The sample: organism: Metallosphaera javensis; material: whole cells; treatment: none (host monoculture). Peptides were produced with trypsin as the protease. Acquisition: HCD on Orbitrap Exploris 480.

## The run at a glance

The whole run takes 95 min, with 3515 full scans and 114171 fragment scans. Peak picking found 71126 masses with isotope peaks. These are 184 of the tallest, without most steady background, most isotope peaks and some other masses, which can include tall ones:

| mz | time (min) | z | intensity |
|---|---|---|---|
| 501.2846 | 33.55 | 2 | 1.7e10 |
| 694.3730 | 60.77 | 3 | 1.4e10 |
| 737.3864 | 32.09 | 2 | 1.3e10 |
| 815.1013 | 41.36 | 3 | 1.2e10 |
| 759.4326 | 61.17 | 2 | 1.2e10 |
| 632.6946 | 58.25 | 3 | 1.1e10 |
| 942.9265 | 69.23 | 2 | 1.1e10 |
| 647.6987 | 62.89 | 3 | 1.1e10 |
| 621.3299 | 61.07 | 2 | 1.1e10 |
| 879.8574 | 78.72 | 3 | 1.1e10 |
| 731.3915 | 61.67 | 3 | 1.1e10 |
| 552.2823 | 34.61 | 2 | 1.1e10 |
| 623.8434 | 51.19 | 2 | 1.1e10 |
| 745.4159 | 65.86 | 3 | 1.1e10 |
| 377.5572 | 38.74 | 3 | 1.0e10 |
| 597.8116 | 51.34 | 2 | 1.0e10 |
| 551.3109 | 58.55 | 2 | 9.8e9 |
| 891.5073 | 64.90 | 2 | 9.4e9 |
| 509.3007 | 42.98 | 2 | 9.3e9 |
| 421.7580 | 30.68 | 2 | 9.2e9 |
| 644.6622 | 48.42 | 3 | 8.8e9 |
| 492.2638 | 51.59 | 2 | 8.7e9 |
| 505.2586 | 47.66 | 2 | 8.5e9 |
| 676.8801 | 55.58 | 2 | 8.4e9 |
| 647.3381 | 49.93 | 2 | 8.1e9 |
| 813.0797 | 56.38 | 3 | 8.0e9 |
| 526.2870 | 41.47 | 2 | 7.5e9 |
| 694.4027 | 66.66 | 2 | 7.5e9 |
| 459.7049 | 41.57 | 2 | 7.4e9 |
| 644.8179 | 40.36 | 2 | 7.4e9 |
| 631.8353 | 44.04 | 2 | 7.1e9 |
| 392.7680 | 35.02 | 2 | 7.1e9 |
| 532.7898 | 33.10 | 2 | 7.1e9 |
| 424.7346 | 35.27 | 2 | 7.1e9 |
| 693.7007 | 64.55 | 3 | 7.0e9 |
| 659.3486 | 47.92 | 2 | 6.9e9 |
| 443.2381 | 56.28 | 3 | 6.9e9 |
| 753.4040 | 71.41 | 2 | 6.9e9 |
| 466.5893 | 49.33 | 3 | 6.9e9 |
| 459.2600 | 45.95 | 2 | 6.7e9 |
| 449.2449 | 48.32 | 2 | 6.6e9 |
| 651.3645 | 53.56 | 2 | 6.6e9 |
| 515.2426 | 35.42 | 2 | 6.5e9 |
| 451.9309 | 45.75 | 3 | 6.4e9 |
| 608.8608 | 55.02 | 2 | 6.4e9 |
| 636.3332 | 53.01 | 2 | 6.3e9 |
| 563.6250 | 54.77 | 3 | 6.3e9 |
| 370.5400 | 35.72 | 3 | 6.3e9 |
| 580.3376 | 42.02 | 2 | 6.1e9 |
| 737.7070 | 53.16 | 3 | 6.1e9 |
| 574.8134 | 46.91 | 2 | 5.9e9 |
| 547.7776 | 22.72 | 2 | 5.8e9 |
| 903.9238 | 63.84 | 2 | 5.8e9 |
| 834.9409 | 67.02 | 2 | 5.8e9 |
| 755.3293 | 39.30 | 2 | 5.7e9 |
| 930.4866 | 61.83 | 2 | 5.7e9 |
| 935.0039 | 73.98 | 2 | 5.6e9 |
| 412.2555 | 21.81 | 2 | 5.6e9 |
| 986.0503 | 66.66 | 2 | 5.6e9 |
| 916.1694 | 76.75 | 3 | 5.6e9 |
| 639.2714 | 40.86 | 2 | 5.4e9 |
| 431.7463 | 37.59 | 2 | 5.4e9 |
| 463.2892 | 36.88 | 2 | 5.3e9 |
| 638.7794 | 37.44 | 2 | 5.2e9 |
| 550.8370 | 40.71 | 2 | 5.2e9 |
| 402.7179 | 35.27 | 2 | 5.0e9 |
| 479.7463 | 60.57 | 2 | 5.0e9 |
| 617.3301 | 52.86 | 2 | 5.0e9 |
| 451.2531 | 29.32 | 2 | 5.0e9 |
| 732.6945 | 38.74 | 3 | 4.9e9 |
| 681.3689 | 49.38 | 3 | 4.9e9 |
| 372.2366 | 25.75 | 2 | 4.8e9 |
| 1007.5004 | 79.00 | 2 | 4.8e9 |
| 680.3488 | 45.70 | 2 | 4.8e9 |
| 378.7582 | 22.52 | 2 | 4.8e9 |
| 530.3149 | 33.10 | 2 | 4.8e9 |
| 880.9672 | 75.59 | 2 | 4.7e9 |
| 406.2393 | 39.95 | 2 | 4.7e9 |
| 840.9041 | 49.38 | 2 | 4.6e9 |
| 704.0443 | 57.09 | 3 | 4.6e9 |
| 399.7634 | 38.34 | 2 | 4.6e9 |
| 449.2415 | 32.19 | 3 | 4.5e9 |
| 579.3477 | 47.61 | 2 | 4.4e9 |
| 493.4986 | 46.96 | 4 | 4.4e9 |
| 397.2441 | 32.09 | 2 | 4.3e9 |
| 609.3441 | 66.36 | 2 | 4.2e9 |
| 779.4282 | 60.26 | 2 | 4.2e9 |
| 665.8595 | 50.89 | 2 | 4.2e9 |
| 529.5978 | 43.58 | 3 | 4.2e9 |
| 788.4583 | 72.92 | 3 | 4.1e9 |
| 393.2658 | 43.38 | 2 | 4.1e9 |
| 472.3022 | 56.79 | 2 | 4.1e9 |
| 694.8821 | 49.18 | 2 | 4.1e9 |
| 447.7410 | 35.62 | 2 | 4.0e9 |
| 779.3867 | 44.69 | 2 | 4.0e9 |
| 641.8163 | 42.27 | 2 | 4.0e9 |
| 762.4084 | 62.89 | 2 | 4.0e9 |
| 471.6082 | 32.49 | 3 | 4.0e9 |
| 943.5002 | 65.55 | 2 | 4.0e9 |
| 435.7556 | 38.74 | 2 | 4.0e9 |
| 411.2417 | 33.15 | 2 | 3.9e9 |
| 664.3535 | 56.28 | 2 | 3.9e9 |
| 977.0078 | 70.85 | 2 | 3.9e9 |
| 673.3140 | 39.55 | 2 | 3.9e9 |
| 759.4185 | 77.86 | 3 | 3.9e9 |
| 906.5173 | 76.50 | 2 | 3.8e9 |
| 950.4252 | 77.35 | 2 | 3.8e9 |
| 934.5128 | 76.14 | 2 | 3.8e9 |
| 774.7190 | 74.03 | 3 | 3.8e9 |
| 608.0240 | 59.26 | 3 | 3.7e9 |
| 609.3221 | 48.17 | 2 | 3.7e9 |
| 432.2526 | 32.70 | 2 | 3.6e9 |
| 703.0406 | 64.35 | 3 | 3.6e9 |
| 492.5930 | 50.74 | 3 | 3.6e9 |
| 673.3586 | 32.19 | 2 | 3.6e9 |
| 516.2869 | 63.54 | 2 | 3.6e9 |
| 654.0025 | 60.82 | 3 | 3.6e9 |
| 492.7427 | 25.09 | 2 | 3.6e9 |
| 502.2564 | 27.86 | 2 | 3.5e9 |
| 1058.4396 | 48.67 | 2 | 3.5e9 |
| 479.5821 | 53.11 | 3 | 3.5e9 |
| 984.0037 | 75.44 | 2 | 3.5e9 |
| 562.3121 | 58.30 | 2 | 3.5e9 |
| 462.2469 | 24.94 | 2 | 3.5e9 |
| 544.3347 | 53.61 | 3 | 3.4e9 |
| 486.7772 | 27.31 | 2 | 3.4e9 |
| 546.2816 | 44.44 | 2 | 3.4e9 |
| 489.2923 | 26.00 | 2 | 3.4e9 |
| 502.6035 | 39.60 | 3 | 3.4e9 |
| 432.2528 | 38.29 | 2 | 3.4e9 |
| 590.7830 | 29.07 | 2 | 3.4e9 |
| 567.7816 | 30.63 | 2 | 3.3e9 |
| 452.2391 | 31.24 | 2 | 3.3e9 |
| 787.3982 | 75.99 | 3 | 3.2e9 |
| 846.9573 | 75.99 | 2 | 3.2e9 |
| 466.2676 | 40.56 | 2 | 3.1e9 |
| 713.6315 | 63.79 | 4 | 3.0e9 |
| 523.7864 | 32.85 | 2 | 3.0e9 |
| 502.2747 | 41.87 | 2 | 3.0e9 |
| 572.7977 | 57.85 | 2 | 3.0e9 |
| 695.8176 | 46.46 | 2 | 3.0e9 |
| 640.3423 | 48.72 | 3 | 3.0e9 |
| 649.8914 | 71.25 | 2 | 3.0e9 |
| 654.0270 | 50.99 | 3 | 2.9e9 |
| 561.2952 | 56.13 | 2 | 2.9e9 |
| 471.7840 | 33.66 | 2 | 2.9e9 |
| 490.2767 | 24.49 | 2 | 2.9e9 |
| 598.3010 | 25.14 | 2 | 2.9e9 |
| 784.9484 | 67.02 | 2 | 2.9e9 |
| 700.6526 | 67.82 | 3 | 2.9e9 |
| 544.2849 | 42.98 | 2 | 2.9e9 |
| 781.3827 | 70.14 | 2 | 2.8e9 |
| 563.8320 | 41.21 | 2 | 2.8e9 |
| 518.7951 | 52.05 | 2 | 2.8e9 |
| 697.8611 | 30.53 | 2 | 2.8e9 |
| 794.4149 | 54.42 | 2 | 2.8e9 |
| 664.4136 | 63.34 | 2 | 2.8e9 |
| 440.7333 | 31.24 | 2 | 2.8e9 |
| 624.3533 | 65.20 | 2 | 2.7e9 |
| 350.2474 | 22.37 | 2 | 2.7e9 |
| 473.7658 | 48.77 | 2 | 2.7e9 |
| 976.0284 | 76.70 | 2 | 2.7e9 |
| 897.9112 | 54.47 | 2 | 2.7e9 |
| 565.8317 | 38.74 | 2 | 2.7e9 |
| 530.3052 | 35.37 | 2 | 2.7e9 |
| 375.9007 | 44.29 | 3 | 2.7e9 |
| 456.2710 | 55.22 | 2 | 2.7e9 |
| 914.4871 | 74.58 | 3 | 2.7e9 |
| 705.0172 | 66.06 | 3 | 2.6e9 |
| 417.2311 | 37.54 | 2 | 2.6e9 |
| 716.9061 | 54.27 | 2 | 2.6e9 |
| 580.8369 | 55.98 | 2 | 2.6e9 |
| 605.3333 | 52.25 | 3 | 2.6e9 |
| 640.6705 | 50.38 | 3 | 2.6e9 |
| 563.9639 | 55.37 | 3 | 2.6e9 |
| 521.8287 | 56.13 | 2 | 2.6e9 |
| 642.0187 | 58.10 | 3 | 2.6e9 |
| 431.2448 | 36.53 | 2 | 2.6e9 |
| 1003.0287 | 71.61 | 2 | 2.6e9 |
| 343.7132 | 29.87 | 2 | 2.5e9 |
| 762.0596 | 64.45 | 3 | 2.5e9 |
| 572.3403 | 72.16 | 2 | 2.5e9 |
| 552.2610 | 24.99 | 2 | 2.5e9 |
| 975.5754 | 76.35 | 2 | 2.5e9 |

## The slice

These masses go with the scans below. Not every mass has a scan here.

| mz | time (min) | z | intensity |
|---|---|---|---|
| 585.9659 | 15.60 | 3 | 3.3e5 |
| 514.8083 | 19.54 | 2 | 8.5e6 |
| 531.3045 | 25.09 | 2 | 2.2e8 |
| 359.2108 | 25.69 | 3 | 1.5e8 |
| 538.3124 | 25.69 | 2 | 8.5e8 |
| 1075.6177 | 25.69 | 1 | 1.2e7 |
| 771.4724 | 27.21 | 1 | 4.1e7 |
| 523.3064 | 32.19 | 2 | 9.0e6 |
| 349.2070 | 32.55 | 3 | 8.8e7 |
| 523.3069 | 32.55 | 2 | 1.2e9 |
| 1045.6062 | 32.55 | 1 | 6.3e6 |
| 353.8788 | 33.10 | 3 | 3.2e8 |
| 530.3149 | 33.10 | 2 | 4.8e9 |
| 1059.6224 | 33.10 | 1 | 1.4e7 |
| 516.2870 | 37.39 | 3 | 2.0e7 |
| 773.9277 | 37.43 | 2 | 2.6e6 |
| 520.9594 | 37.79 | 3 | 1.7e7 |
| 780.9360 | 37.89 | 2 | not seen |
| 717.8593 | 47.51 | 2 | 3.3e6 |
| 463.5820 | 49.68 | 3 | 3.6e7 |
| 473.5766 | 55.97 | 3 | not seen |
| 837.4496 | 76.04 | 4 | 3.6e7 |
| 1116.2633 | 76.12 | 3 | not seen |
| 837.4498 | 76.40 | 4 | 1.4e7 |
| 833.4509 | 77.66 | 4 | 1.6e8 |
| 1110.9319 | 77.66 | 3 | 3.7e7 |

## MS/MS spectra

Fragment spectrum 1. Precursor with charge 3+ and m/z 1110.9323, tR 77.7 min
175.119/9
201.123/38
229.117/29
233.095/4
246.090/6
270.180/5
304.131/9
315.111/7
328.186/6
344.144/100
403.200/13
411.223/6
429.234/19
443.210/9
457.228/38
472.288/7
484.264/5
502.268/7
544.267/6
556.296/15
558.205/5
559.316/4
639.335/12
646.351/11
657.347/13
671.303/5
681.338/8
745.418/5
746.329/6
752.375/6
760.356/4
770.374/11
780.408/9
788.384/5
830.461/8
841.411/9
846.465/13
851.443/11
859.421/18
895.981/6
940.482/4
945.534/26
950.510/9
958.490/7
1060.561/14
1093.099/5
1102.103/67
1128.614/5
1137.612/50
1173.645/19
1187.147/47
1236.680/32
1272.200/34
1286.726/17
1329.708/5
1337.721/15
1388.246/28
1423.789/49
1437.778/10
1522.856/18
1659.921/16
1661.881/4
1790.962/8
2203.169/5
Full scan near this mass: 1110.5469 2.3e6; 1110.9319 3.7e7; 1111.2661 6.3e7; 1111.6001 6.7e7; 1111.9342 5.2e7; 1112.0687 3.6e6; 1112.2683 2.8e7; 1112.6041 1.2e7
Ranking:
1. DLDIVTMAVVAPTTLMHVHLLDVTVSS[Formyl]PVTK | 55%
2. DLDIVTMAVVAPTTLMHVHLLDVTVSSPVT[Formyl]K | 25%
3. DLDIVTMAVVAPTTLMHVHLLDVTVS[Formyl]SPVTK | 5%
The fragments leave the site open.
Peak identities for the first candidate: y5 = 559.316, y6 = 646.351, y7 = 745.418, y8 = 846.465, y9 = 945.534, y10 = 1060.561, y11 = 1173.645, y12 = 1286.726, y13 = 1423.789, y14 = 1522.856, y15 = 1659.921, y15²⁺ = 830.461, y16 = 1790.962, y16²⁺ = 895.981, y20 = 2203.169, y20²⁺ = 1102.103, y21²⁺ = 1137.612, y22²⁺ = 1187.147, y23²⁺ = 1236.680, y24²⁺ = 1272.200, y25²⁺ = 1337.721, y26²⁺ = 1388.246, y27²⁺ = 1437.778, b2 = 229.117, b3 = 344.144, b4 = 457.228, b5 = 556.296, b6 = 657.347, b7 = 788.384, b8 = 859.421, b9 = 958.490, b11 = 1128.614, y20-H2O²⁺ = 1093.099, b6-H2O = 639.335, b7-H2O = 770.374, b8-H2O = 841.411, b9-H2O = 940.482, a2 = 201.123, a4 = 429.234, internal-TM = 233.095, internal-AVV = 270.180, internal-TMA = 304.131, internal-DIV = 328.186, internal-VTMA = 403.200, internal-PTTLMH = 681.338

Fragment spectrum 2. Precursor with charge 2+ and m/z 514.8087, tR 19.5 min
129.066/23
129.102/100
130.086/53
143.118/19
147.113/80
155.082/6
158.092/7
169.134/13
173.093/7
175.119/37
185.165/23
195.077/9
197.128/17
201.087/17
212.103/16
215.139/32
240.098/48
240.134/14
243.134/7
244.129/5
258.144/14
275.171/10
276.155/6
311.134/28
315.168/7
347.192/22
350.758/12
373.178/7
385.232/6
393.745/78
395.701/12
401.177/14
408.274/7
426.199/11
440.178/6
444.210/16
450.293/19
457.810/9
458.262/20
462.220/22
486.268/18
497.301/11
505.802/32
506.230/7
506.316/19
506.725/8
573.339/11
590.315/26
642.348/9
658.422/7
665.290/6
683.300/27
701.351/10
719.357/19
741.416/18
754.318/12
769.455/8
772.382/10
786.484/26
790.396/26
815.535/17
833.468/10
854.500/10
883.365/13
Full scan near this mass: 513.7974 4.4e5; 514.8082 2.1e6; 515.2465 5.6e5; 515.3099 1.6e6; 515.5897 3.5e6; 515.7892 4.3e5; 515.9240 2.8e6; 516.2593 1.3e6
Ranking:
1. LERILGAEK | 65%
Peak identities: y1 = 147.113, y2 = 276.155, y3 = 347.192, y7 = 786.484, y7²⁺ = 393.745, y8²⁺ = 458.262, b2 = 243.134, y1-H2O = 129.102, y1-NH3 = 130.086, y2-H2O = 258.144, y7-NH3 = 769.455, y7-NH3²⁺ = 385.232, a2 = 215.139, precursor-H2O²⁺ = 505.802

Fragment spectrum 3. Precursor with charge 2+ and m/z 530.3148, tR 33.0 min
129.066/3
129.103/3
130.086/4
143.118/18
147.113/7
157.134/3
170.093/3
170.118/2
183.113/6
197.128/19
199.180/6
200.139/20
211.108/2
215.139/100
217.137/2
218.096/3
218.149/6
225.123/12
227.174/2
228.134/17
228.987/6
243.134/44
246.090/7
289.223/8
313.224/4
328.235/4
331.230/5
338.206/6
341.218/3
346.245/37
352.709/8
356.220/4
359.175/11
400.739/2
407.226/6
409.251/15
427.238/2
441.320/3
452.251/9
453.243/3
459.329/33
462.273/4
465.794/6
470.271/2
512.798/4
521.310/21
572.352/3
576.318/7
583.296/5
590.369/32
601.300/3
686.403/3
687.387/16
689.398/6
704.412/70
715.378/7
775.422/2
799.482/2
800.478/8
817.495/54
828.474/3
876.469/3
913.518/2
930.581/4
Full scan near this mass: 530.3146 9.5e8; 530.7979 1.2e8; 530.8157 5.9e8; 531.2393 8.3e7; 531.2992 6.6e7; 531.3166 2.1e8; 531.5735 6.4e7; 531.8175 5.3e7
Ranking:
1. ELLNMIGK[Methyl]K | 90%
Peak identities: y1 = 147.113, y2 = 289.223, y3 = 346.245, y4 = 459.329, y5 = 590.369, y6 = 704.412, y6²⁺ = 352.709, y7 = 817.495, y7²⁺ = 409.251, y8 = 930.581, y8²⁺ = 465.794, b2 = 243.134, b3 = 356.220, b5 = 601.300, b8 = 913.518, y1-H2O = 129.103, y1-NH3 = 130.086, y3-H2O = 328.235, y4-H2O = 441.320, y6-NH3 = 687.387, y7-NH3²⁺ = 400.739, b2-H2O = 225.123, b3-H2O = 338.206, b4-H2O = 452.251, b5-H2O = 583.296, a2 = 215.139, precursor-H2O²⁺ = 521.310, internal-LL-CO = 199.180, internal-GK[Methyl] = 200.139, internal-NM-CO = 218.096, internal-LL = 227.174, internal-LN = 228.134, internal-NM = 246.090, internal-IGK[Methyl] = 313.224, internal-LLN = 341.218, internal-LNM = 359.175

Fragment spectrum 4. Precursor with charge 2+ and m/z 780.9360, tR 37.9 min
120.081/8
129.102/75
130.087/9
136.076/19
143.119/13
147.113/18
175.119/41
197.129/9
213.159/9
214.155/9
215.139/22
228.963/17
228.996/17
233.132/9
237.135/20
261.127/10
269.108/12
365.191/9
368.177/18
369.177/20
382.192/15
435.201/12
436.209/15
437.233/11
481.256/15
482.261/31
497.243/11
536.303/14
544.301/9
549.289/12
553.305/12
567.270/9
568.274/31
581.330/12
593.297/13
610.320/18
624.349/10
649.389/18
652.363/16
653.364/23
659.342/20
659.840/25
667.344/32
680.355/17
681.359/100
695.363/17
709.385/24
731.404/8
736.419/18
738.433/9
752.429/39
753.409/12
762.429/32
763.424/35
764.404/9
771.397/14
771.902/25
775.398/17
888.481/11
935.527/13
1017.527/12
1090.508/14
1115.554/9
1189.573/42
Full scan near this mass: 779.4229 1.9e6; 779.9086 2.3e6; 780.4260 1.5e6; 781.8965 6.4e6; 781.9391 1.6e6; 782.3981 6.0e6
Ranking:
1. VANELVSK[Methyl]LPEGYK | 35%
Peak identities: y1 = 147.113, y5 = 593.297, y8 = 935.527, y13²⁺ = 731.404, y1-H2O = 129.102, y1-NH3 = 130.087, b7-H2O = 695.363, a2 = 143.119, immonium Y = 136.076

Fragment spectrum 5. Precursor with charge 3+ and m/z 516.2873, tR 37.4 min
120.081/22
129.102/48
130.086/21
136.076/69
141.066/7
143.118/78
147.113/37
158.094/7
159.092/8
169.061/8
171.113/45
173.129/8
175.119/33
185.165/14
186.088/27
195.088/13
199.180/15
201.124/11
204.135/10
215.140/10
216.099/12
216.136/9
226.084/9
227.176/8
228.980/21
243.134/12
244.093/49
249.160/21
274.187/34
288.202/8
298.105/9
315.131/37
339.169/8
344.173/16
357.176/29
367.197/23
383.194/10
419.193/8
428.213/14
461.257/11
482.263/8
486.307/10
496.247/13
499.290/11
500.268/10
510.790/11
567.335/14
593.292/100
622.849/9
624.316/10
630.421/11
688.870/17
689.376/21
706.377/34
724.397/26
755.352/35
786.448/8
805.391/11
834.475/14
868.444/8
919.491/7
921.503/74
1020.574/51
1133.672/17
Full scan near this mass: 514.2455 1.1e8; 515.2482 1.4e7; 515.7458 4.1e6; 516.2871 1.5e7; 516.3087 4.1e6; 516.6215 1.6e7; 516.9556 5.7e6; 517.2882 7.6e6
Ranking:
1. VANELVSKLPEGYK | 99%
Peak identities: y1 = 147.113, y3 = 367.197, y4 = 496.247, y5 = 593.292, y6 = 706.377, y7 = 834.475, y8 = 921.503, y8²⁺ = 461.257, y9 = 1020.574, y9²⁺ = 510.790, y10 = 1133.672, y10²⁺ = 567.335, y12²⁺ = 688.870, y13²⁺ = 724.397, b2 = 171.113, y1-H2O = 129.102, y1-NH3 = 130.086, y11-H2O²⁺ = 622.849, a2 = 143.118, internal-AN-CO = 158.094, internal-AN = 186.088, internal-EL-CO = 215.140, internal-NE-CO = 216.099, internal-SK = 216.136, internal-NE-H2O = 226.084, internal-EL = 243.134, internal-NE = 244.093, internal-ANE = 315.131, internal-NEL-H2O = 339.169, internal-NEL = 357.176, internal-ANEL = 428.213, immonium Y = 136.076, y12²⁺ 13C = 689.376

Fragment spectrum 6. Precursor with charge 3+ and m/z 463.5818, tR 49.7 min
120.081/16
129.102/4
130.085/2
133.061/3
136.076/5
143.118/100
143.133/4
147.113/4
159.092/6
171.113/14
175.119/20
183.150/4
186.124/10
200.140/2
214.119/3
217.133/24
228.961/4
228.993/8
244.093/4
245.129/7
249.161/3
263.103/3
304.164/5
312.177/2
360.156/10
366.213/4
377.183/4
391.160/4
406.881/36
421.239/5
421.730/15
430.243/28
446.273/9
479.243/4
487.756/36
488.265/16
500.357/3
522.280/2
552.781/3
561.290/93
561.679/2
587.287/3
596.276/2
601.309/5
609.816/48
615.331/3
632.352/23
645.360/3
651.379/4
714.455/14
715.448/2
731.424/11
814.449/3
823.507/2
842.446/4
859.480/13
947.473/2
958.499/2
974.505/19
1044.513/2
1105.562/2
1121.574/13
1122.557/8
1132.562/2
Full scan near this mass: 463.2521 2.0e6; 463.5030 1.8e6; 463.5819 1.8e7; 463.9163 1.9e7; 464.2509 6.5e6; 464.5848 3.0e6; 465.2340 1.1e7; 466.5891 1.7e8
Ranking:
1. GLPFEQVWKER | 80%
Peak identities: y1 = 175.119, y2 = 304.164, y7 = 974.505, y7²⁺ = 487.756, y8 = 1121.574, y8²⁺ = 561.290, y9²⁺ = 609.816, y9³⁺ = 406.881, b2 = 171.113, y4-NH3 = 601.309, y7-NH3²⁺ = 479.243, y8-NH3²⁺ = 552.781, a2 = 143.118, internal-PF-CO = 217.133, internal-PF = 245.129, immonium F = 120.081, immonium W = 159.092

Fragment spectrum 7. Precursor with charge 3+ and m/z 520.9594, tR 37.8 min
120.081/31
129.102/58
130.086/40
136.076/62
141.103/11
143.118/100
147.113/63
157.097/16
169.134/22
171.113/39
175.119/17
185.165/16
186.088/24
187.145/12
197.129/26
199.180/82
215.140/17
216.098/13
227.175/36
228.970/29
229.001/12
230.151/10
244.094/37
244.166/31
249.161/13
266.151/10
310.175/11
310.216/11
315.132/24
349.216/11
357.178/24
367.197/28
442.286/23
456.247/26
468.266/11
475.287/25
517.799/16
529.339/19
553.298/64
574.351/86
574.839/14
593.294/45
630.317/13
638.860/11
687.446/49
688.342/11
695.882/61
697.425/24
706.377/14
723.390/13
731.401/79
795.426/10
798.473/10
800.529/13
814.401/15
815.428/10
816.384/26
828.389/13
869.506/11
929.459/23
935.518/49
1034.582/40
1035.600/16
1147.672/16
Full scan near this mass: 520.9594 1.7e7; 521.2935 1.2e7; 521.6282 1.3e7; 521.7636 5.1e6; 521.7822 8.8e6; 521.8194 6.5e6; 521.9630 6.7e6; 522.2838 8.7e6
Compared with scan 5, this peptide measures about 14.02 Da heavier. Recurring here: scan 5's b2, y1, y3, y5 and y6. Moved by the same mass, divided by the ion's charge: that scan's y8 to 935.518, y8²⁺ to 468.266, y9 to 1034.582, y9²⁺ to 517.799, y10 to 1147.672.
Ranking:
1. VANELVSK[Methyl]LPEGYK | 90%
Peak identities: y1 = 147.113, y2 = 310.175, y3 = 367.197, y5 = 593.294, y6 = 706.377, y8 = 935.518, y8²⁺ = 468.266, y9 = 1034.582, y9²⁺ = 517.799, y10 = 1147.672, y11²⁺ = 638.860, y12²⁺ = 695.882, y13²⁺ = 731.401, b2 = 171.113, y1-H2O = 129.102, y1-NH3 = 130.086, a2 = 143.118, internal-ANE = 315.132, internal-NEL = 357.178, internal-NELV = 456.247, immonium Y = 136.076

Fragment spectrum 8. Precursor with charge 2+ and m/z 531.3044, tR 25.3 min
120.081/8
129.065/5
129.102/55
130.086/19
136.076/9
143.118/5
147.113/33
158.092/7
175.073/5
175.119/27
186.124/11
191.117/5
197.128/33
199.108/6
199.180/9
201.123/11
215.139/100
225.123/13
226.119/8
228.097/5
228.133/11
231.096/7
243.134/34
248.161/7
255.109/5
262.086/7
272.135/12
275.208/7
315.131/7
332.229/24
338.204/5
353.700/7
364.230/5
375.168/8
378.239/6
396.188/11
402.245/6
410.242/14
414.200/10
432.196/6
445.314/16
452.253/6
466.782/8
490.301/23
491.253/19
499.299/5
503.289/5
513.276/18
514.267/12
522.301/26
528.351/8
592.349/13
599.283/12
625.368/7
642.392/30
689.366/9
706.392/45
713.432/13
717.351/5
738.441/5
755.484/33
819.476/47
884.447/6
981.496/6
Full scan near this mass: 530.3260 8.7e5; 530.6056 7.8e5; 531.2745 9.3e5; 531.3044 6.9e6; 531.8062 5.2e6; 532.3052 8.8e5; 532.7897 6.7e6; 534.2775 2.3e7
Against scan 3, this peptide measures about 1.98 Da heavier. The peaks in common include that scan's b2 and y1. Shifted by that mass, divided by the ion's charge: scan 3's y5 to 592.349, y6 to 706.392, y6²⁺ to 353.700, y7 to 819.476, y7²⁺ to 410.242.
Ranking:
1. ELLNM[Oxidation]IGKK | 99%
Peak identities: y1 = 147.113, y2 = 275.208, y3 = 332.229, y4 = 445.314, y5 = 592.349, y6 = 706.392, y6²⁺ = 353.700, y7 = 819.476, y7²⁺ = 410.242, y8²⁺ = 466.782, b2 = 243.134, y1-H2O = 129.102, y1-NH3 = 130.086, y5-CH4SO = 528.351, y6-CH4SO = 642.392, y6-NH3 = 689.366, b2-H2O = 225.123, b3-H2O = 338.204, b4-H2O = 452.253, b5-H2O = 599.283, a2 = 215.139, precursor-H2O²⁺ = 522.301, internal-GK = 186.124, internal-LN = 228.133, internal-NM[Oxidation] = 262.086, internal-LNM[Oxidation] = 375.168

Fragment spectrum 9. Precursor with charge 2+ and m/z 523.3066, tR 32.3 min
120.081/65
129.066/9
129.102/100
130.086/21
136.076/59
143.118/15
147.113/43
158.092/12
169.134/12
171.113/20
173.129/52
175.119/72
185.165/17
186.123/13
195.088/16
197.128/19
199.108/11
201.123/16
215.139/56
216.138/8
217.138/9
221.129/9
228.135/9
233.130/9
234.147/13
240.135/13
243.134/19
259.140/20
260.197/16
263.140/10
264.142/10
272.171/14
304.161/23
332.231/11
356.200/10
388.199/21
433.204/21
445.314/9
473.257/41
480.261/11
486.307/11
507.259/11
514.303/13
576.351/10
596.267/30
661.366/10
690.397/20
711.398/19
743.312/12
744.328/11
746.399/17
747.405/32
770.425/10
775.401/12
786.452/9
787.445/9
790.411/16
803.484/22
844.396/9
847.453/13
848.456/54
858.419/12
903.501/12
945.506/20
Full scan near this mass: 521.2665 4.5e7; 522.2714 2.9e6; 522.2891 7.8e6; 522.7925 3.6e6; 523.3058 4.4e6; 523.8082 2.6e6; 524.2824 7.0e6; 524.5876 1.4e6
Relative to scan 3, this peptide measures about 14.02 Da lighter. Recurring here: that scan's b2 and y1. Shifted by that mass: scan 3's y3 to 332.231, y4 to 445.314, y5 to 576.351, y6 to 690.397, y7 to 803.484.
Ranking:
1. ELLNMIGKK | 99%
Peak identities: y1 = 147.113, y3 = 332.231, y4 = 445.314, y5 = 576.351, y6 = 690.397, y7 = 803.484, b2 = 243.134, y1-H2O = 129.102, y1-NH3 = 130.086, y7-NH3 = 786.452, a2 = 215.139, precursor-H2O²⁺ = 514.303

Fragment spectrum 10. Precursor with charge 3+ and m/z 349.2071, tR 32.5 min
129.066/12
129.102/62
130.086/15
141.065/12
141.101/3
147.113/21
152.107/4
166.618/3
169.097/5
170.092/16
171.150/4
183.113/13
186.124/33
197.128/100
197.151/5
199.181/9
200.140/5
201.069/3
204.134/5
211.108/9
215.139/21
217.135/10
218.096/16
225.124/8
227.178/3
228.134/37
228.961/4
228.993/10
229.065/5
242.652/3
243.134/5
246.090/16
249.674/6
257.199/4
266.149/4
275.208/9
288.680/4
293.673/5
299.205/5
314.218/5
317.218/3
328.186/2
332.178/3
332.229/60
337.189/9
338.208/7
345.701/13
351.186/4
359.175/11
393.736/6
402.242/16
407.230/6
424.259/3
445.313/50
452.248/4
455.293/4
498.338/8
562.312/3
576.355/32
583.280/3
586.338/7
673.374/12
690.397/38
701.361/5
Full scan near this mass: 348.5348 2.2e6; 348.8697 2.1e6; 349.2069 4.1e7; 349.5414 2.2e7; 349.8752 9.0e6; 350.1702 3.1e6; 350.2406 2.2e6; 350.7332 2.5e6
Same neutral mass as scan 9, in a different charge state and at about the same time. Shared peaks include scan 9's b2, y1, y3, y4, y5 and y6.
Ranking:
1. ELLNMIGKK | 99%
Peak identities: y1 = 147.113, y2 = 275.208, y3 = 332.229, y3²⁺ = 166.618, y4 = 445.313, y5 = 576.355, y5²⁺ = 288.680, y6 = 690.397, y6²⁺ = 345.701, y7²⁺ = 402.242, b2 = 243.134, y1-H2O = 129.102, y1-NH3 = 130.086, y2-H2O = 257.199, y3-H2O = 314.218, y6-NH3 = 673.374, y6-NH3²⁺ = 337.189, b2-H2O = 225.124, b3-H2O = 338.208, b4-H2O = 452.248, a2 = 215.139, internal-GK = 186.124, internal-LN-CO = 200.140, internal-NM-CO = 218.096, internal-LN = 228.134, internal-NM = 246.090, internal-IGK = 299.205, internal-LNM = 359.175

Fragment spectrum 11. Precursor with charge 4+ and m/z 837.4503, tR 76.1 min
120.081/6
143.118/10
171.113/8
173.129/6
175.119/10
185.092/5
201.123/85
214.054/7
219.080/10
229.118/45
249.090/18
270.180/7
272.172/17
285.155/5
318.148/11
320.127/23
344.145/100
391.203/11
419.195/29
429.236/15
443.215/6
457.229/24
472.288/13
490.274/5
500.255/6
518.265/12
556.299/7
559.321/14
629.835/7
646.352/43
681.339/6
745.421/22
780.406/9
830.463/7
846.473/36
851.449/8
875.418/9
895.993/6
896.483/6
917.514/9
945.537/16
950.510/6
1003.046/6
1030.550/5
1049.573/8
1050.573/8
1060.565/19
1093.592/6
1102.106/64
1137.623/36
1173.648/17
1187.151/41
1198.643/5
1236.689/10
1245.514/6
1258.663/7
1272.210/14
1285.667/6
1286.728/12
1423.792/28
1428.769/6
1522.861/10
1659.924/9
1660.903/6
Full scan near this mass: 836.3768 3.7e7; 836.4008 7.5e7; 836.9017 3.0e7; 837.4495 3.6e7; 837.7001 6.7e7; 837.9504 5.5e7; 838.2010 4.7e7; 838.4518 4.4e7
Ranking:
1. DLDIVTM[Oxidation]AVVAPTTLMHVHLLDVTVSSPVT[Formyl]K | 70%
2. DLDIVTM[Oxidation]AVVAPTTLMHVHLLDVTVSS[Formyl]PVTK | 15%
The fragments leave the site open.
Peak identities for the first candidate: y4 = 472.288, y5 = 559.321, y6 = 646.352, y7 = 745.421, y8 = 846.473, y9 = 945.537, y10 = 1060.565, y11 = 1173.648, y12 = 1286.728, y13 = 1423.792, y14 = 1522.861, y15 = 1659.924, y15²⁺ = 830.463, y16²⁺ = 895.993, y18²⁺ = 1003.046, y20²⁺ = 1102.106, y21²⁺ = 1137.623, y22²⁺ = 1187.151, y23²⁺ = 1236.689, y24²⁺ = 1272.210, b2 = 229.118, b3 = 344.145, b4 = 457.229, b5 = 556.299, b8 = 875.418, y20-NH3²⁺ = 1093.592, a2 = 201.123, a4 = 429.236, internal-AV-CO = 143.118, internal-AV = 171.113, internal-SP = 185.092, internal-M[Oxidation]A = 219.080, internal-TM[Oxidation] = 249.090

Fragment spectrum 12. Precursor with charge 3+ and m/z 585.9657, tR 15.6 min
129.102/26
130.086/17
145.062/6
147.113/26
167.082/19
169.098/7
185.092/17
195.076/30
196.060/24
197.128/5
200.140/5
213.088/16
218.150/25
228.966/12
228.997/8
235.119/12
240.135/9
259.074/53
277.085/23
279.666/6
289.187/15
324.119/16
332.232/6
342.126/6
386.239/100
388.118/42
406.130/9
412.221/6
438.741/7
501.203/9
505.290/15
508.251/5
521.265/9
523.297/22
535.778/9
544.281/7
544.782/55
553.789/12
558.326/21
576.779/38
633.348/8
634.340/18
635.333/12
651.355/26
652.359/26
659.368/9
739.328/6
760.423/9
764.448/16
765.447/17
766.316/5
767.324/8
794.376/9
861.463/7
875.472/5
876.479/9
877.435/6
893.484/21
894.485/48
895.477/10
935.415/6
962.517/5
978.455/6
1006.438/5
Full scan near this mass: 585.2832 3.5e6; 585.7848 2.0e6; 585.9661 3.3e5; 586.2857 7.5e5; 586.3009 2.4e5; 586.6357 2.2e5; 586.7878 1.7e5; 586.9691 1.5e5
Ranking:
1. SGSTPHGAVTTTTPEGKK | 90%
Peak identities: y1 = 147.113, y3 = 332.232, y5 = 558.326, y5²⁺ = 279.666, y6 = 659.368, y7 = 760.423, y8 = 861.463, y9 = 962.517, b2 = 145.062, b9 = 794.376, y1-H2O = 129.102, y1-NH3 = 130.086, b11-H2O = 978.455
Probably co-isolated: EM[Oxidation]EIQHPAAK (2+), giving y2 = 218.150, b2 = 277.085, y3 = 289.187, y4 = 386.239, b3 = 406.130, y5 = 523.297, y6 = 651.355, y7 = 764.448, y8 = 893.484

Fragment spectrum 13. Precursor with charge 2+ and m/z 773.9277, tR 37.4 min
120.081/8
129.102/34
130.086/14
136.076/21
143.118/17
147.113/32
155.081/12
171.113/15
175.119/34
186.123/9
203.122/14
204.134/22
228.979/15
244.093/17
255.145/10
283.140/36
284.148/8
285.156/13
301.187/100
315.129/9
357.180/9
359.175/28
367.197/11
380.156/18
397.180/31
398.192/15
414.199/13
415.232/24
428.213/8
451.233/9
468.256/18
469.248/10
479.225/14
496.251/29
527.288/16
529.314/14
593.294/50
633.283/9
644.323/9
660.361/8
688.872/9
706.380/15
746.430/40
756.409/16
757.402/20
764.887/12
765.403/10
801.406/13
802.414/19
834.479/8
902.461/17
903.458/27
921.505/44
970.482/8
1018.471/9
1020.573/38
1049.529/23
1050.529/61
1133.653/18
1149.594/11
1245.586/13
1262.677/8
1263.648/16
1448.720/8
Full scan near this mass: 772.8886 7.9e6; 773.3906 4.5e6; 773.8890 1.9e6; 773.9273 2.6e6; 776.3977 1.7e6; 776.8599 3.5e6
Same neutral mass as scan 5, in a different charge state and at about the same time. Shared peaks include that scan's y3, y5, y6, y7, y8, y9, y10 and y12²⁺.
Ranking:
1. VANELVSKLPEGYK | 95%
Peak identities: y1 = 147.113, y3 = 367.197, y5 = 593.294, y6 = 706.380, y7 = 834.479, y8 = 921.505, y9 = 1020.573, y10 = 1133.653, y12²⁺ = 688.872, b2 = 171.113, b3 = 285.156, b4 = 414.199, b5 = 527.288, y1-H2O = 129.102, y1-NH3 = 130.086, a2 = 143.118, internal-ANE = 315.129, internal-ANEL = 428.213, immonium Y = 136.076

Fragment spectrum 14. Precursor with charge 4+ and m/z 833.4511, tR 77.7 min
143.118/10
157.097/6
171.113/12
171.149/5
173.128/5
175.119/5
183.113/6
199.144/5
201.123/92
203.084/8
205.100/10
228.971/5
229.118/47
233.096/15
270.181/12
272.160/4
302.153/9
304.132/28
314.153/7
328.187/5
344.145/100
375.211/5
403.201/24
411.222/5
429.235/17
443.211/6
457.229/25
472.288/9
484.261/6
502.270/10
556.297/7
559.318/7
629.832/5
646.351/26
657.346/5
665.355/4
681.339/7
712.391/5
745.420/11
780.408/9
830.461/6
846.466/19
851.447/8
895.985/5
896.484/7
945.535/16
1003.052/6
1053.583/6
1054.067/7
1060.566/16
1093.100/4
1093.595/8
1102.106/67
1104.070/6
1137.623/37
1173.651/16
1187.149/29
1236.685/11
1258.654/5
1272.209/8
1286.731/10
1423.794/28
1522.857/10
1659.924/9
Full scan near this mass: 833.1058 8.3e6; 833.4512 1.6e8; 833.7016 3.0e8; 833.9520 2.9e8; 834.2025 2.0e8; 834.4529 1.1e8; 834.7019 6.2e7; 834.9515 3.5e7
Ranking:
1. DLDIVTMAVVAPTTLMHVHLLDVTVSSPVT[Formyl]K | 55%
2. DLDIVTMAVVAPTTLMHVHLLDVTVSS[Formyl]PVTK | 25%
The fragments leave the site open.
Peak identities for the first candidate: y4 = 472.288, y5 = 559.318, y6 = 646.351, y7 = 745.420, y8 = 846.466, y9 = 945.535, y10 = 1060.566, y11 = 1173.651, y12 = 1286.731, y13 = 1423.794, y13²⁺ = 712.391, y14 = 1522.857, y15 = 1659.924, y15²⁺ = 830.461, y16²⁺ = 895.985, y18²⁺ = 1003.052, y19²⁺ = 1053.583, y20²⁺ = 1102.106, y21²⁺ = 1137.623, y22²⁺ = 1187.149, y23²⁺ = 1236.685, y24²⁺ = 1272.209, b2 = 229.118, b3 = 344.145, b4 = 457.229, b5 = 556.297, b6 = 657.346, y20-H2O²⁺ = 1093.100, y20-NH3²⁺ = 1093.595, a2 = 201.123, a4 = 429.235, internal-AV-CO = 143.118, internal-AV = 171.113, internal-TM-CO = 205.100, internal-TM = 233.096, internal-MAV = 302.153, internal-DIV = 328.187, y16²⁺ 13C = 896.484

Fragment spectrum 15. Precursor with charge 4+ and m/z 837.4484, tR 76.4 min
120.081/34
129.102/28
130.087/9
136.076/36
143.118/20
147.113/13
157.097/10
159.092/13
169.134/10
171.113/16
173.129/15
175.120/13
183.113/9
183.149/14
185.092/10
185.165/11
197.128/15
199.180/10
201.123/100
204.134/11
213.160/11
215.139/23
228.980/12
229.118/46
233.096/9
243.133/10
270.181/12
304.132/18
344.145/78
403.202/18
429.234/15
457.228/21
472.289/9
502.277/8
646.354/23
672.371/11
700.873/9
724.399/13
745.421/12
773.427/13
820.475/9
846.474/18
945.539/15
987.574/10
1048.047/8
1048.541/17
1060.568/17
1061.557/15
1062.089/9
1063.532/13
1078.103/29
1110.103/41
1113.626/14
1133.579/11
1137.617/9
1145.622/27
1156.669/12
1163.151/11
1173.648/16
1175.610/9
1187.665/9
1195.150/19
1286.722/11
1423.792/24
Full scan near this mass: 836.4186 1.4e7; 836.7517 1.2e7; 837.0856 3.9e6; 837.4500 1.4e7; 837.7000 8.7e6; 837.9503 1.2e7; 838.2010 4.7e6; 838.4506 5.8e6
Ranking:
1. DLDIVTMAVVAPTTLM[Oxidation]HVHLLDVTVSSPVT[Formyl]K | 20%
2. DLDIVTMAVVAPTTLM[Oxidation]HVHLLDVTVS[Formyl]SPVTK | 10%
3. DLDIVTMAVVAPTTLM[Oxidation]HVHLLDVTVSS[Formyl]PVTK | 10%
The fragments leave the site open.
Peak identities for the first candidate: y1 = 147.113, y4 = 472.289, y6 = 646.354, y7 = 745.421, y8 = 846.474, y9 = 945.539, y10 = 1060.568, y11 = 1173.648, y12 = 1286.722, y13 = 1423.792, y19²⁺ = 1061.557, y20²⁺ = 1110.103, y21²⁺ = 1145.622, y22²⁺ = 1195.150, b2 = 229.118, b3 = 344.145, b4 = 457.228, y1-H2O = 129.102, y1-NH3 = 130.087, y20-CH4SO²⁺ = 1078.103, y22-CH4SO²⁺ = 1163.151, a2 = 201.123, a4 = 429.234, internal-AV-CO = 143.118, internal-SP-CO = 157.097, internal-PV-CO = 169.134, internal-AV = 171.113, internal-SP = 185.092, internal-IV-CO = 185.165, internal-PV = 197.128, internal-IV = 213.160, internal-TL = 215.139, internal-TM = 233.096, internal-AVV = 270.181, internal-TMA = 304.132, internal-VTMA = 403.202

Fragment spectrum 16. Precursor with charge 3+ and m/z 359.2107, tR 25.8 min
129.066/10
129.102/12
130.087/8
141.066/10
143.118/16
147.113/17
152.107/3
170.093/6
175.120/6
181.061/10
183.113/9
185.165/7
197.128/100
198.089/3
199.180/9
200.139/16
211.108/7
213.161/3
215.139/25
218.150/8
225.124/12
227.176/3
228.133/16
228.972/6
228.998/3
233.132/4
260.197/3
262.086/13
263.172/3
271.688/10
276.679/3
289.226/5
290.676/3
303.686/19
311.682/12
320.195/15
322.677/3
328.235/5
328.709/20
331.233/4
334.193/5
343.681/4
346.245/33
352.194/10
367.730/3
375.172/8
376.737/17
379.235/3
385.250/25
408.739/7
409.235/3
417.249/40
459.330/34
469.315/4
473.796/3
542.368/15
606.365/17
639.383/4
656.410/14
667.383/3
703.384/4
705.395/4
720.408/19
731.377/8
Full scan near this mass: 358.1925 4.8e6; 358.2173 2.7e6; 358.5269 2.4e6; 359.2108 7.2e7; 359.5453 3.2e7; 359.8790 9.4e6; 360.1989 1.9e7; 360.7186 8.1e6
Relative to scan 8, this peptide measures about 14.02 Da heavier. Shared peaks include scan 8's y1. Moved by the same mass: scan 8's y2 to 289.226, y3 to 346.245, y4 to 459.330, y5 to 606.365, y6 to 720.408.
Ranking:
1. ELLNM[Oxidation]IGK[Methyl]K | 90%
Peak identities: y1 = 147.113, y2 = 289.226, y3 = 346.245, y4 = 459.330, y5 = 606.365, y5²⁺ = 303.686, y6 = 720.408, y7²⁺ = 417.249, y8²⁺ = 473.796, y1-H2O = 129.102, y1-NH3 = 130.087, y3-H2O = 328.235, y5-CH4SO = 542.368, y5-CH4SO²⁺ = 271.688, y6-CH4SO = 656.410, y6-NH3 = 703.384, y6-NH3²⁺ = 352.194, y7-CH4SO²⁺ = 385.250, y7-NH3²⁺ = 408.739, b2-H2O = 225.124, a2 = 215.139, internal-LNM[Oxidation] = 375.172

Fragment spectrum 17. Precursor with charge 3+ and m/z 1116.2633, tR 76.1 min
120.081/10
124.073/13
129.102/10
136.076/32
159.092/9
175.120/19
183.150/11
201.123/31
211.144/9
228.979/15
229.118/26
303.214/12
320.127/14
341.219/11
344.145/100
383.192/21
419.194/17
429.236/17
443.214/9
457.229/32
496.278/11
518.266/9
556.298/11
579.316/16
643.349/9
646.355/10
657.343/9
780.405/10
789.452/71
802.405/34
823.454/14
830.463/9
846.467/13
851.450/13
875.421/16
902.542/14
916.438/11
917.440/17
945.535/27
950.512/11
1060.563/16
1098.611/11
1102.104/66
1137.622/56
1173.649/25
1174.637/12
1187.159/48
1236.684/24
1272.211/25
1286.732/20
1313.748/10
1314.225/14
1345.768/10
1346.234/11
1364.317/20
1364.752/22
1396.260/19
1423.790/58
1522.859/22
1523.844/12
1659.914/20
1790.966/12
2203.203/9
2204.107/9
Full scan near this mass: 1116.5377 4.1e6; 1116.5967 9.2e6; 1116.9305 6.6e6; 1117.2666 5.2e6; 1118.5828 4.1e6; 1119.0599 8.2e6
Ranking:
1. DLDIVTM[Oxidation]AVVAPTTLMHVHLLDVTVS[Formyl]SPVTK | 35%
2. DLDIVTM[Oxidation]AVVAPTTLMHVHLLDVTVSS[Formyl]PVTK | 35%
3. DLDIVTM[Oxidation]AVVAPTTLMHVHLLDVTVSSPVT[Formyl]K | 15%
The fragments leave the site open.
Peak identities for the first candidate: y6 = 646.355, y8 = 846.467, y9 = 945.535, y10 = 1060.563, y11 = 1173.649, y12 = 1286.732, y13 = 1423.790, y14 = 1522.859, y15 = 1659.914, y15²⁺ = 830.463, y16 = 1790.966, y20 = 2203.203, y20²⁺ = 1102.104, y21²⁺ = 1137.622, y22²⁺ = 1187.159, y23²⁺ = 1236.684, y24²⁺ = 1272.211, y26²⁺ = 1396.260, b2 = 229.118, b3 = 344.145, b4 = 457.229, b5 = 556.298, b6 = 657.343, b8 = 875.421, y1-H2O = 129.102, a2 = 201.123, a4 = 429.236, internal-AVVA = 341.219

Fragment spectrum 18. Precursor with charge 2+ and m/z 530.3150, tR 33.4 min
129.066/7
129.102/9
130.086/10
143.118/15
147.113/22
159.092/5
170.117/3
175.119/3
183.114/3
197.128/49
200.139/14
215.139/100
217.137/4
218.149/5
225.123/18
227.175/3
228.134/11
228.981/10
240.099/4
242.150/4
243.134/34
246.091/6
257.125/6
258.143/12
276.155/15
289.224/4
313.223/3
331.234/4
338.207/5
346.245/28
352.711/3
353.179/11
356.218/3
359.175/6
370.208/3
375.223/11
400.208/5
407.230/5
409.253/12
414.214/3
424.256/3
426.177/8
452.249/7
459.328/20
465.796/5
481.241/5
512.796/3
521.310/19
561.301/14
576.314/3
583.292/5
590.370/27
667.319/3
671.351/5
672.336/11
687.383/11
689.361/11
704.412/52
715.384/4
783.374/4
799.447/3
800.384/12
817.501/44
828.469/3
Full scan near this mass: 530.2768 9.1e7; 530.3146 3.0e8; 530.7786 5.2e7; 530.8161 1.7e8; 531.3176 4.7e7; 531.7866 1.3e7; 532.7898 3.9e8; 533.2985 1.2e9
The same precursor as scan 3 and at about the same time. Recurring here: that scan's y3, y4, y5, y6, y6²⁺, y7, y7²⁺ and y8²⁺.
Ranking:
1. ELLNMIGK[Methyl]K | 90%
Peak identities: y1 = 147.113, y2 = 289.224, y3 = 346.245, y4 = 459.328, y5 = 590.370, y6 = 704.412, y6²⁺ = 352.711, y7 = 817.501, y7²⁺ = 409.253, y8²⁺ = 465.796, b2 = 243.134, b3 = 356.218, y1-H2O = 129.102, y1-NH3 = 130.086, y6-NH3 = 687.383, b2-H2O = 225.123, b3-H2O = 338.207, b4-H2O = 452.249, b5-H2O = 583.292, a2 = 215.139, precursor-H2O²⁺ = 521.310, internal-GK[Methyl] = 200.139, internal-LL = 227.175, internal-LN = 228.134, internal-NM = 246.091, internal-IGK[Methyl] = 313.223, internal-LNM = 359.175

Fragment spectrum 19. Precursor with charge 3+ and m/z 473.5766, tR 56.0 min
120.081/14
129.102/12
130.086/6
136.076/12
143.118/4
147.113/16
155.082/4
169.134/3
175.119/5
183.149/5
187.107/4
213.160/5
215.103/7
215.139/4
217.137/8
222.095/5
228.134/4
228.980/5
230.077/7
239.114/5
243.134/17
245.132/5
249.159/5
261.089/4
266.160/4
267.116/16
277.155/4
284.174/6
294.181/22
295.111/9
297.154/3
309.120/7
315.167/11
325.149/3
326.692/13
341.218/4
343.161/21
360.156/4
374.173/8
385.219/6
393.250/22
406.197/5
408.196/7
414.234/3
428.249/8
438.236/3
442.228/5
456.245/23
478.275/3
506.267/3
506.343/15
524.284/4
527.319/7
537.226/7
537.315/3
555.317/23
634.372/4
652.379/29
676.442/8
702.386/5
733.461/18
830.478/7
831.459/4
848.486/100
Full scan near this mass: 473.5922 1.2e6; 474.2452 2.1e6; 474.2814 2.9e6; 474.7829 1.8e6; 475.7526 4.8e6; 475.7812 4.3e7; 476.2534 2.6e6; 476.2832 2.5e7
Ranking:
1. MYLEMVPGITHK | 99%
Peak identities: y1 = 147.113, y2 = 284.174, y3 = 385.219, y5 = 555.317, y6 = 652.379, y6²⁺ = 326.692, y9²⁺ = 506.267, b2 = 295.111, b3 = 408.196, y1-H2O = 129.102, y1-NH3 = 130.086, y2-H2O = 266.160, y5-H2O = 537.315, y6-H2O = 634.372, a2 = 267.116, internal-EMV = 360.156, internal-LEM = 374.173, internal-YLE = 406.197, immonium Y = 136.076

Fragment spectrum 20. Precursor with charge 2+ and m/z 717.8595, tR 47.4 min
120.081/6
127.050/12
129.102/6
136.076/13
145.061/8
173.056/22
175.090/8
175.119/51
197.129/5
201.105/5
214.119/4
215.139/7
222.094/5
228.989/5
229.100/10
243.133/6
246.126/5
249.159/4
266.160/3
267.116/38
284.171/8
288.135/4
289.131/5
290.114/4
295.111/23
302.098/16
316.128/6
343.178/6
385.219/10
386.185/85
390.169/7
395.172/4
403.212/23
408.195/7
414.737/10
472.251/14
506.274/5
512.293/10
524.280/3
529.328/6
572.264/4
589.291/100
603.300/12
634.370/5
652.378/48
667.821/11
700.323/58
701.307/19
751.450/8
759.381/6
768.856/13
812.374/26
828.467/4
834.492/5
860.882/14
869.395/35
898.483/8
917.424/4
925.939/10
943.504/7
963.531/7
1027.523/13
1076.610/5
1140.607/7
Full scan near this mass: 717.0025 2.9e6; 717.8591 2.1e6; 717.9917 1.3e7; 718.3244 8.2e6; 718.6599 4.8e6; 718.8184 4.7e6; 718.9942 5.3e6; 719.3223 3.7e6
Relative to scan 19, the neutral mass is about 16.00 Da heavier. Recurring here: that scan's b2, b3, y2, y3 and y6.
Ranking:
1. MYLEM[Oxidation]VPGITHK | 99%
Peak identities: y2 = 284.171, y3 = 385.219, y6 = 652.378, y7 = 751.450, y8 = 898.483, y9 = 1027.523, y10 = 1140.607, b2 = 295.111, b3 = 408.195, y1-H2O = 129.102, y2-H2O = 266.160, y6-H2O = 634.370, y9-CH4SO = 963.531, y10-CH4SO = 1076.610, a2 = 267.116, internal-LEM[Oxidation] = 390.169, internal-PGITH = 506.274, immonium Y = 136.076

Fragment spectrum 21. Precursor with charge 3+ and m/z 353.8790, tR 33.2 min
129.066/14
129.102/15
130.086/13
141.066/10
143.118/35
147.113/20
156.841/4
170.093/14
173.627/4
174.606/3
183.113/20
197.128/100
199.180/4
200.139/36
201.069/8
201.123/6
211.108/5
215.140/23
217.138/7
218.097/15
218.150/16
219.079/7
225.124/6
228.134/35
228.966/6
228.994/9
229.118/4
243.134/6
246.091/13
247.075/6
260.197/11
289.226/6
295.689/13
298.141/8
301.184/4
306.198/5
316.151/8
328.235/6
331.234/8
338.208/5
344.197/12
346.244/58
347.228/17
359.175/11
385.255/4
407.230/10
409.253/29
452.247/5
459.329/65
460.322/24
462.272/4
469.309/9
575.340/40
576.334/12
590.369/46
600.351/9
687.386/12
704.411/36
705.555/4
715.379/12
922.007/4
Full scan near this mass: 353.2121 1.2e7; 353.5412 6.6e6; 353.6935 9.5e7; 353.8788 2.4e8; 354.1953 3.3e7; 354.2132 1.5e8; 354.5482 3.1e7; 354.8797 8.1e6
Same neutral mass as scan 3, at another charge and at about the same time. Shared peaks include scan 3's b2, y1, y2, y3, y4, y5, y6 and y7²⁺.
Ranking:
1. ELLNMIGK[Methyl]K | 90%
Peak identities: y1 = 147.113, y2 = 289.226, y3 = 346.244, y3²⁺ = 173.627, y4 = 459.329, y5 = 590.369, y5²⁺ = 295.689, y6 = 704.411, y7²⁺ = 409.253, b2 = 243.134, y1-H2O = 129.102, y1-NH3 = 130.086, y3-H2O = 328.235, y6-NH3 = 687.386, y6-NH3²⁺ = 344.197, b2-H2O = 225.124, b3-H2O = 338.208, b4-H2O = 452.247, a2 = 215.140, internal-LNM = 359.175

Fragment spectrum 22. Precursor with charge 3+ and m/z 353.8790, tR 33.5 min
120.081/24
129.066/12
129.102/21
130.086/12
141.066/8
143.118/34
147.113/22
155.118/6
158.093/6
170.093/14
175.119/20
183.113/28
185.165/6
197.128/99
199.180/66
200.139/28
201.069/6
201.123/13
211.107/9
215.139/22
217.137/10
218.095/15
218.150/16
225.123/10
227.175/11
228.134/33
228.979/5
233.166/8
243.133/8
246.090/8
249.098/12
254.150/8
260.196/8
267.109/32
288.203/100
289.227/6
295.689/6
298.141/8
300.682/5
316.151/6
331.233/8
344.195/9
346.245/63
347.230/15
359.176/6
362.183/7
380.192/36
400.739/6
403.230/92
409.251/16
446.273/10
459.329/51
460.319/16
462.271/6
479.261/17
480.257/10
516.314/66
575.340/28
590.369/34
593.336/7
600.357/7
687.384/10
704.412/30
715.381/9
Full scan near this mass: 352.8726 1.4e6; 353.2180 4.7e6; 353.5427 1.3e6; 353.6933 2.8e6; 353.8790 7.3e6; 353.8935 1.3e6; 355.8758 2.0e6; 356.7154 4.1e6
Same precursor as scan 21 and at about the same time. The peaks in common include that scan's y1, y2, y3, y4, y5, y5²⁺, y6 and y7²⁺.
Ranking:
1. ELLNMIGK[Methyl]K | 90%
Peak identities: y1 = 147.113, y2 = 289.227, y3 = 346.245, y4 = 459.329, y5 = 590.369, y5²⁺ = 295.689, y6 = 704.412, y7²⁺ = 409.251, b2 = 243.133, y1-H2O = 129.102, y1-NH3 = 130.086, y6-NH3 = 687.384, y6-NH3²⁺ = 344.195, y7-NH3²⁺ = 400.739, b2-H2O = 225.123, a2 = 215.139, internal-LNM = 359.176

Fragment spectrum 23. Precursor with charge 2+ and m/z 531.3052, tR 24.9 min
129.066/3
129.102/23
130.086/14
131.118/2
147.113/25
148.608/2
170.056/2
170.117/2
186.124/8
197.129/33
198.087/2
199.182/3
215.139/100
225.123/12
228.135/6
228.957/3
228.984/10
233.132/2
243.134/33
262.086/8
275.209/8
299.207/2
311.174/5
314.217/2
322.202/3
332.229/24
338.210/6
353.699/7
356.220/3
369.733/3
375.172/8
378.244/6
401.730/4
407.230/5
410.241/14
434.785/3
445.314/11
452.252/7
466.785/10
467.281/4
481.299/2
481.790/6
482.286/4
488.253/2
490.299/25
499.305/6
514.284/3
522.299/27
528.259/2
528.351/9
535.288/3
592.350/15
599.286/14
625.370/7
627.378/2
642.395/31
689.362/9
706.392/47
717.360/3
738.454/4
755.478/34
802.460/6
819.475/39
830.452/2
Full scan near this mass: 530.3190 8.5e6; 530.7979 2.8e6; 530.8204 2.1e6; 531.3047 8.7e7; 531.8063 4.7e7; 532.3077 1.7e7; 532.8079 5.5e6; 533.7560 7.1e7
Same precursor as scan 8 and at about the same time. The peaks in common include that scan's y3, y4, y5, y6, y6²⁺, y7, y7²⁺ and y8²⁺.
Ranking:
1. ELLNM[Oxidation]IGKK | 99%
Peak identities: y1 = 147.113, y2 = 275.209, y3 = 332.229, y4 = 445.314, y5 = 592.350, y6 = 706.392, y6²⁺ = 353.699, y7 = 819.475, y7²⁺ = 410.241, y8²⁺ = 466.785, b2 = 243.134, b3 = 356.220, y1-H2O = 129.102, y1-NH3 = 130.086, y3-H2O = 314.217, y5-CH4SO = 528.351, y6-CH4SO = 642.395, y6-NH3 = 689.362, y7-CH4SO = 755.478, y7-CH4SO²⁺ = 378.244, y7-NH3²⁺ = 401.730, y8-CH4SO²⁺ = 434.785, b2-H2O = 225.123, b3-H2O = 338.210, b4-H2O = 452.252, b5-H2O = 599.286, a2 = 215.139, precursor-CH4SO²⁺ = 499.305, precursor-H2O²⁺ = 522.299, internal-GK = 186.124, internal-LN = 228.135, internal-NM[Oxidation] = 262.086, internal-IGK = 299.207, internal-LNM[Oxidation] = 375.172, internal-LLNM[Oxidation] = 488.253

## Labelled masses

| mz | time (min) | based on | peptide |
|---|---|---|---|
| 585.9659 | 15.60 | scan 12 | SGSTPHGAVTTTTPEGKK |
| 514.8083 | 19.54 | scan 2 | LERILGAEK (uncertain) |
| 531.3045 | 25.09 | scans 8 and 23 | ELLNM[Oxidation]IGKK |
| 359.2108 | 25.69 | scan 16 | ELLNM[Oxidation]IGK[Methyl]K |
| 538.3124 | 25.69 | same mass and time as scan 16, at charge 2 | ELLNM[Oxidation]IGK[Methyl]K |
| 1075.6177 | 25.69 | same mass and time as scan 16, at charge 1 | ELLNM[Oxidation]IGK[Methyl]K |
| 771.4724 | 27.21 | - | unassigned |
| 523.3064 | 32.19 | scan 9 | ELLNMIGKK |
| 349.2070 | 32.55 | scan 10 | ELLNMIGKK |
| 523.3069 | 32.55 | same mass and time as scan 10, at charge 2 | ELLNMIGKK |
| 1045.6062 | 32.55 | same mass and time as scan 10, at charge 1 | ELLNMIGKK |
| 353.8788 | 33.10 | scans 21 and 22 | ELLNMIGK[Methyl]K |
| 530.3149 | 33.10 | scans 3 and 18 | ELLNMIGK[Methyl]K |
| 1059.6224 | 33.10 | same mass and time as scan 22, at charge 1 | ELLNMIGK[Methyl]K |
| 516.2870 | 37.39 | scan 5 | VANELVSKLPEGYK |
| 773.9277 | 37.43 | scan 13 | VANELVSKLPEGYK |
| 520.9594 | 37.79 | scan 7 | VANELVSK[Methyl]LPEGYK |
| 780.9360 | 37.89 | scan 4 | VANELVSK[Methyl]LPEGYK (only a guess) |
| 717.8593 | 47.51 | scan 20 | MYLEM[Oxidation]VPGITHK |
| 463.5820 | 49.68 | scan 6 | GLPFEQVWKER (uncertain) |
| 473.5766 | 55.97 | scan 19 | MYLEMVPGITHK |
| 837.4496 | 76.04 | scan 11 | DLDIVTM[Oxidation]AVVAPTTLMHVHLLDVTVSSPVT[Formyl]K (uncertain) |
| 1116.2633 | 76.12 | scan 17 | DLDIVTM[Oxidation]AVVAPTTLMHVHLLDVTVS[Formyl]SPVTK (site uncertain) |
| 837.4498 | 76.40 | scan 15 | DLDIVTMAVVAPTTLM[Oxidation]HVHLLDVTVSSPVT[Formyl]K (only a guess) |
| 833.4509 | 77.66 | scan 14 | DLDIVTMAVVAPTTLMHVHLLDVTVSSPVT[Formyl]K (uncertain) |
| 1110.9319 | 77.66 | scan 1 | DLDIVTMAVVAPTTLMHVHLLDVTVSS[Formyl]PVTK (site uncertain) |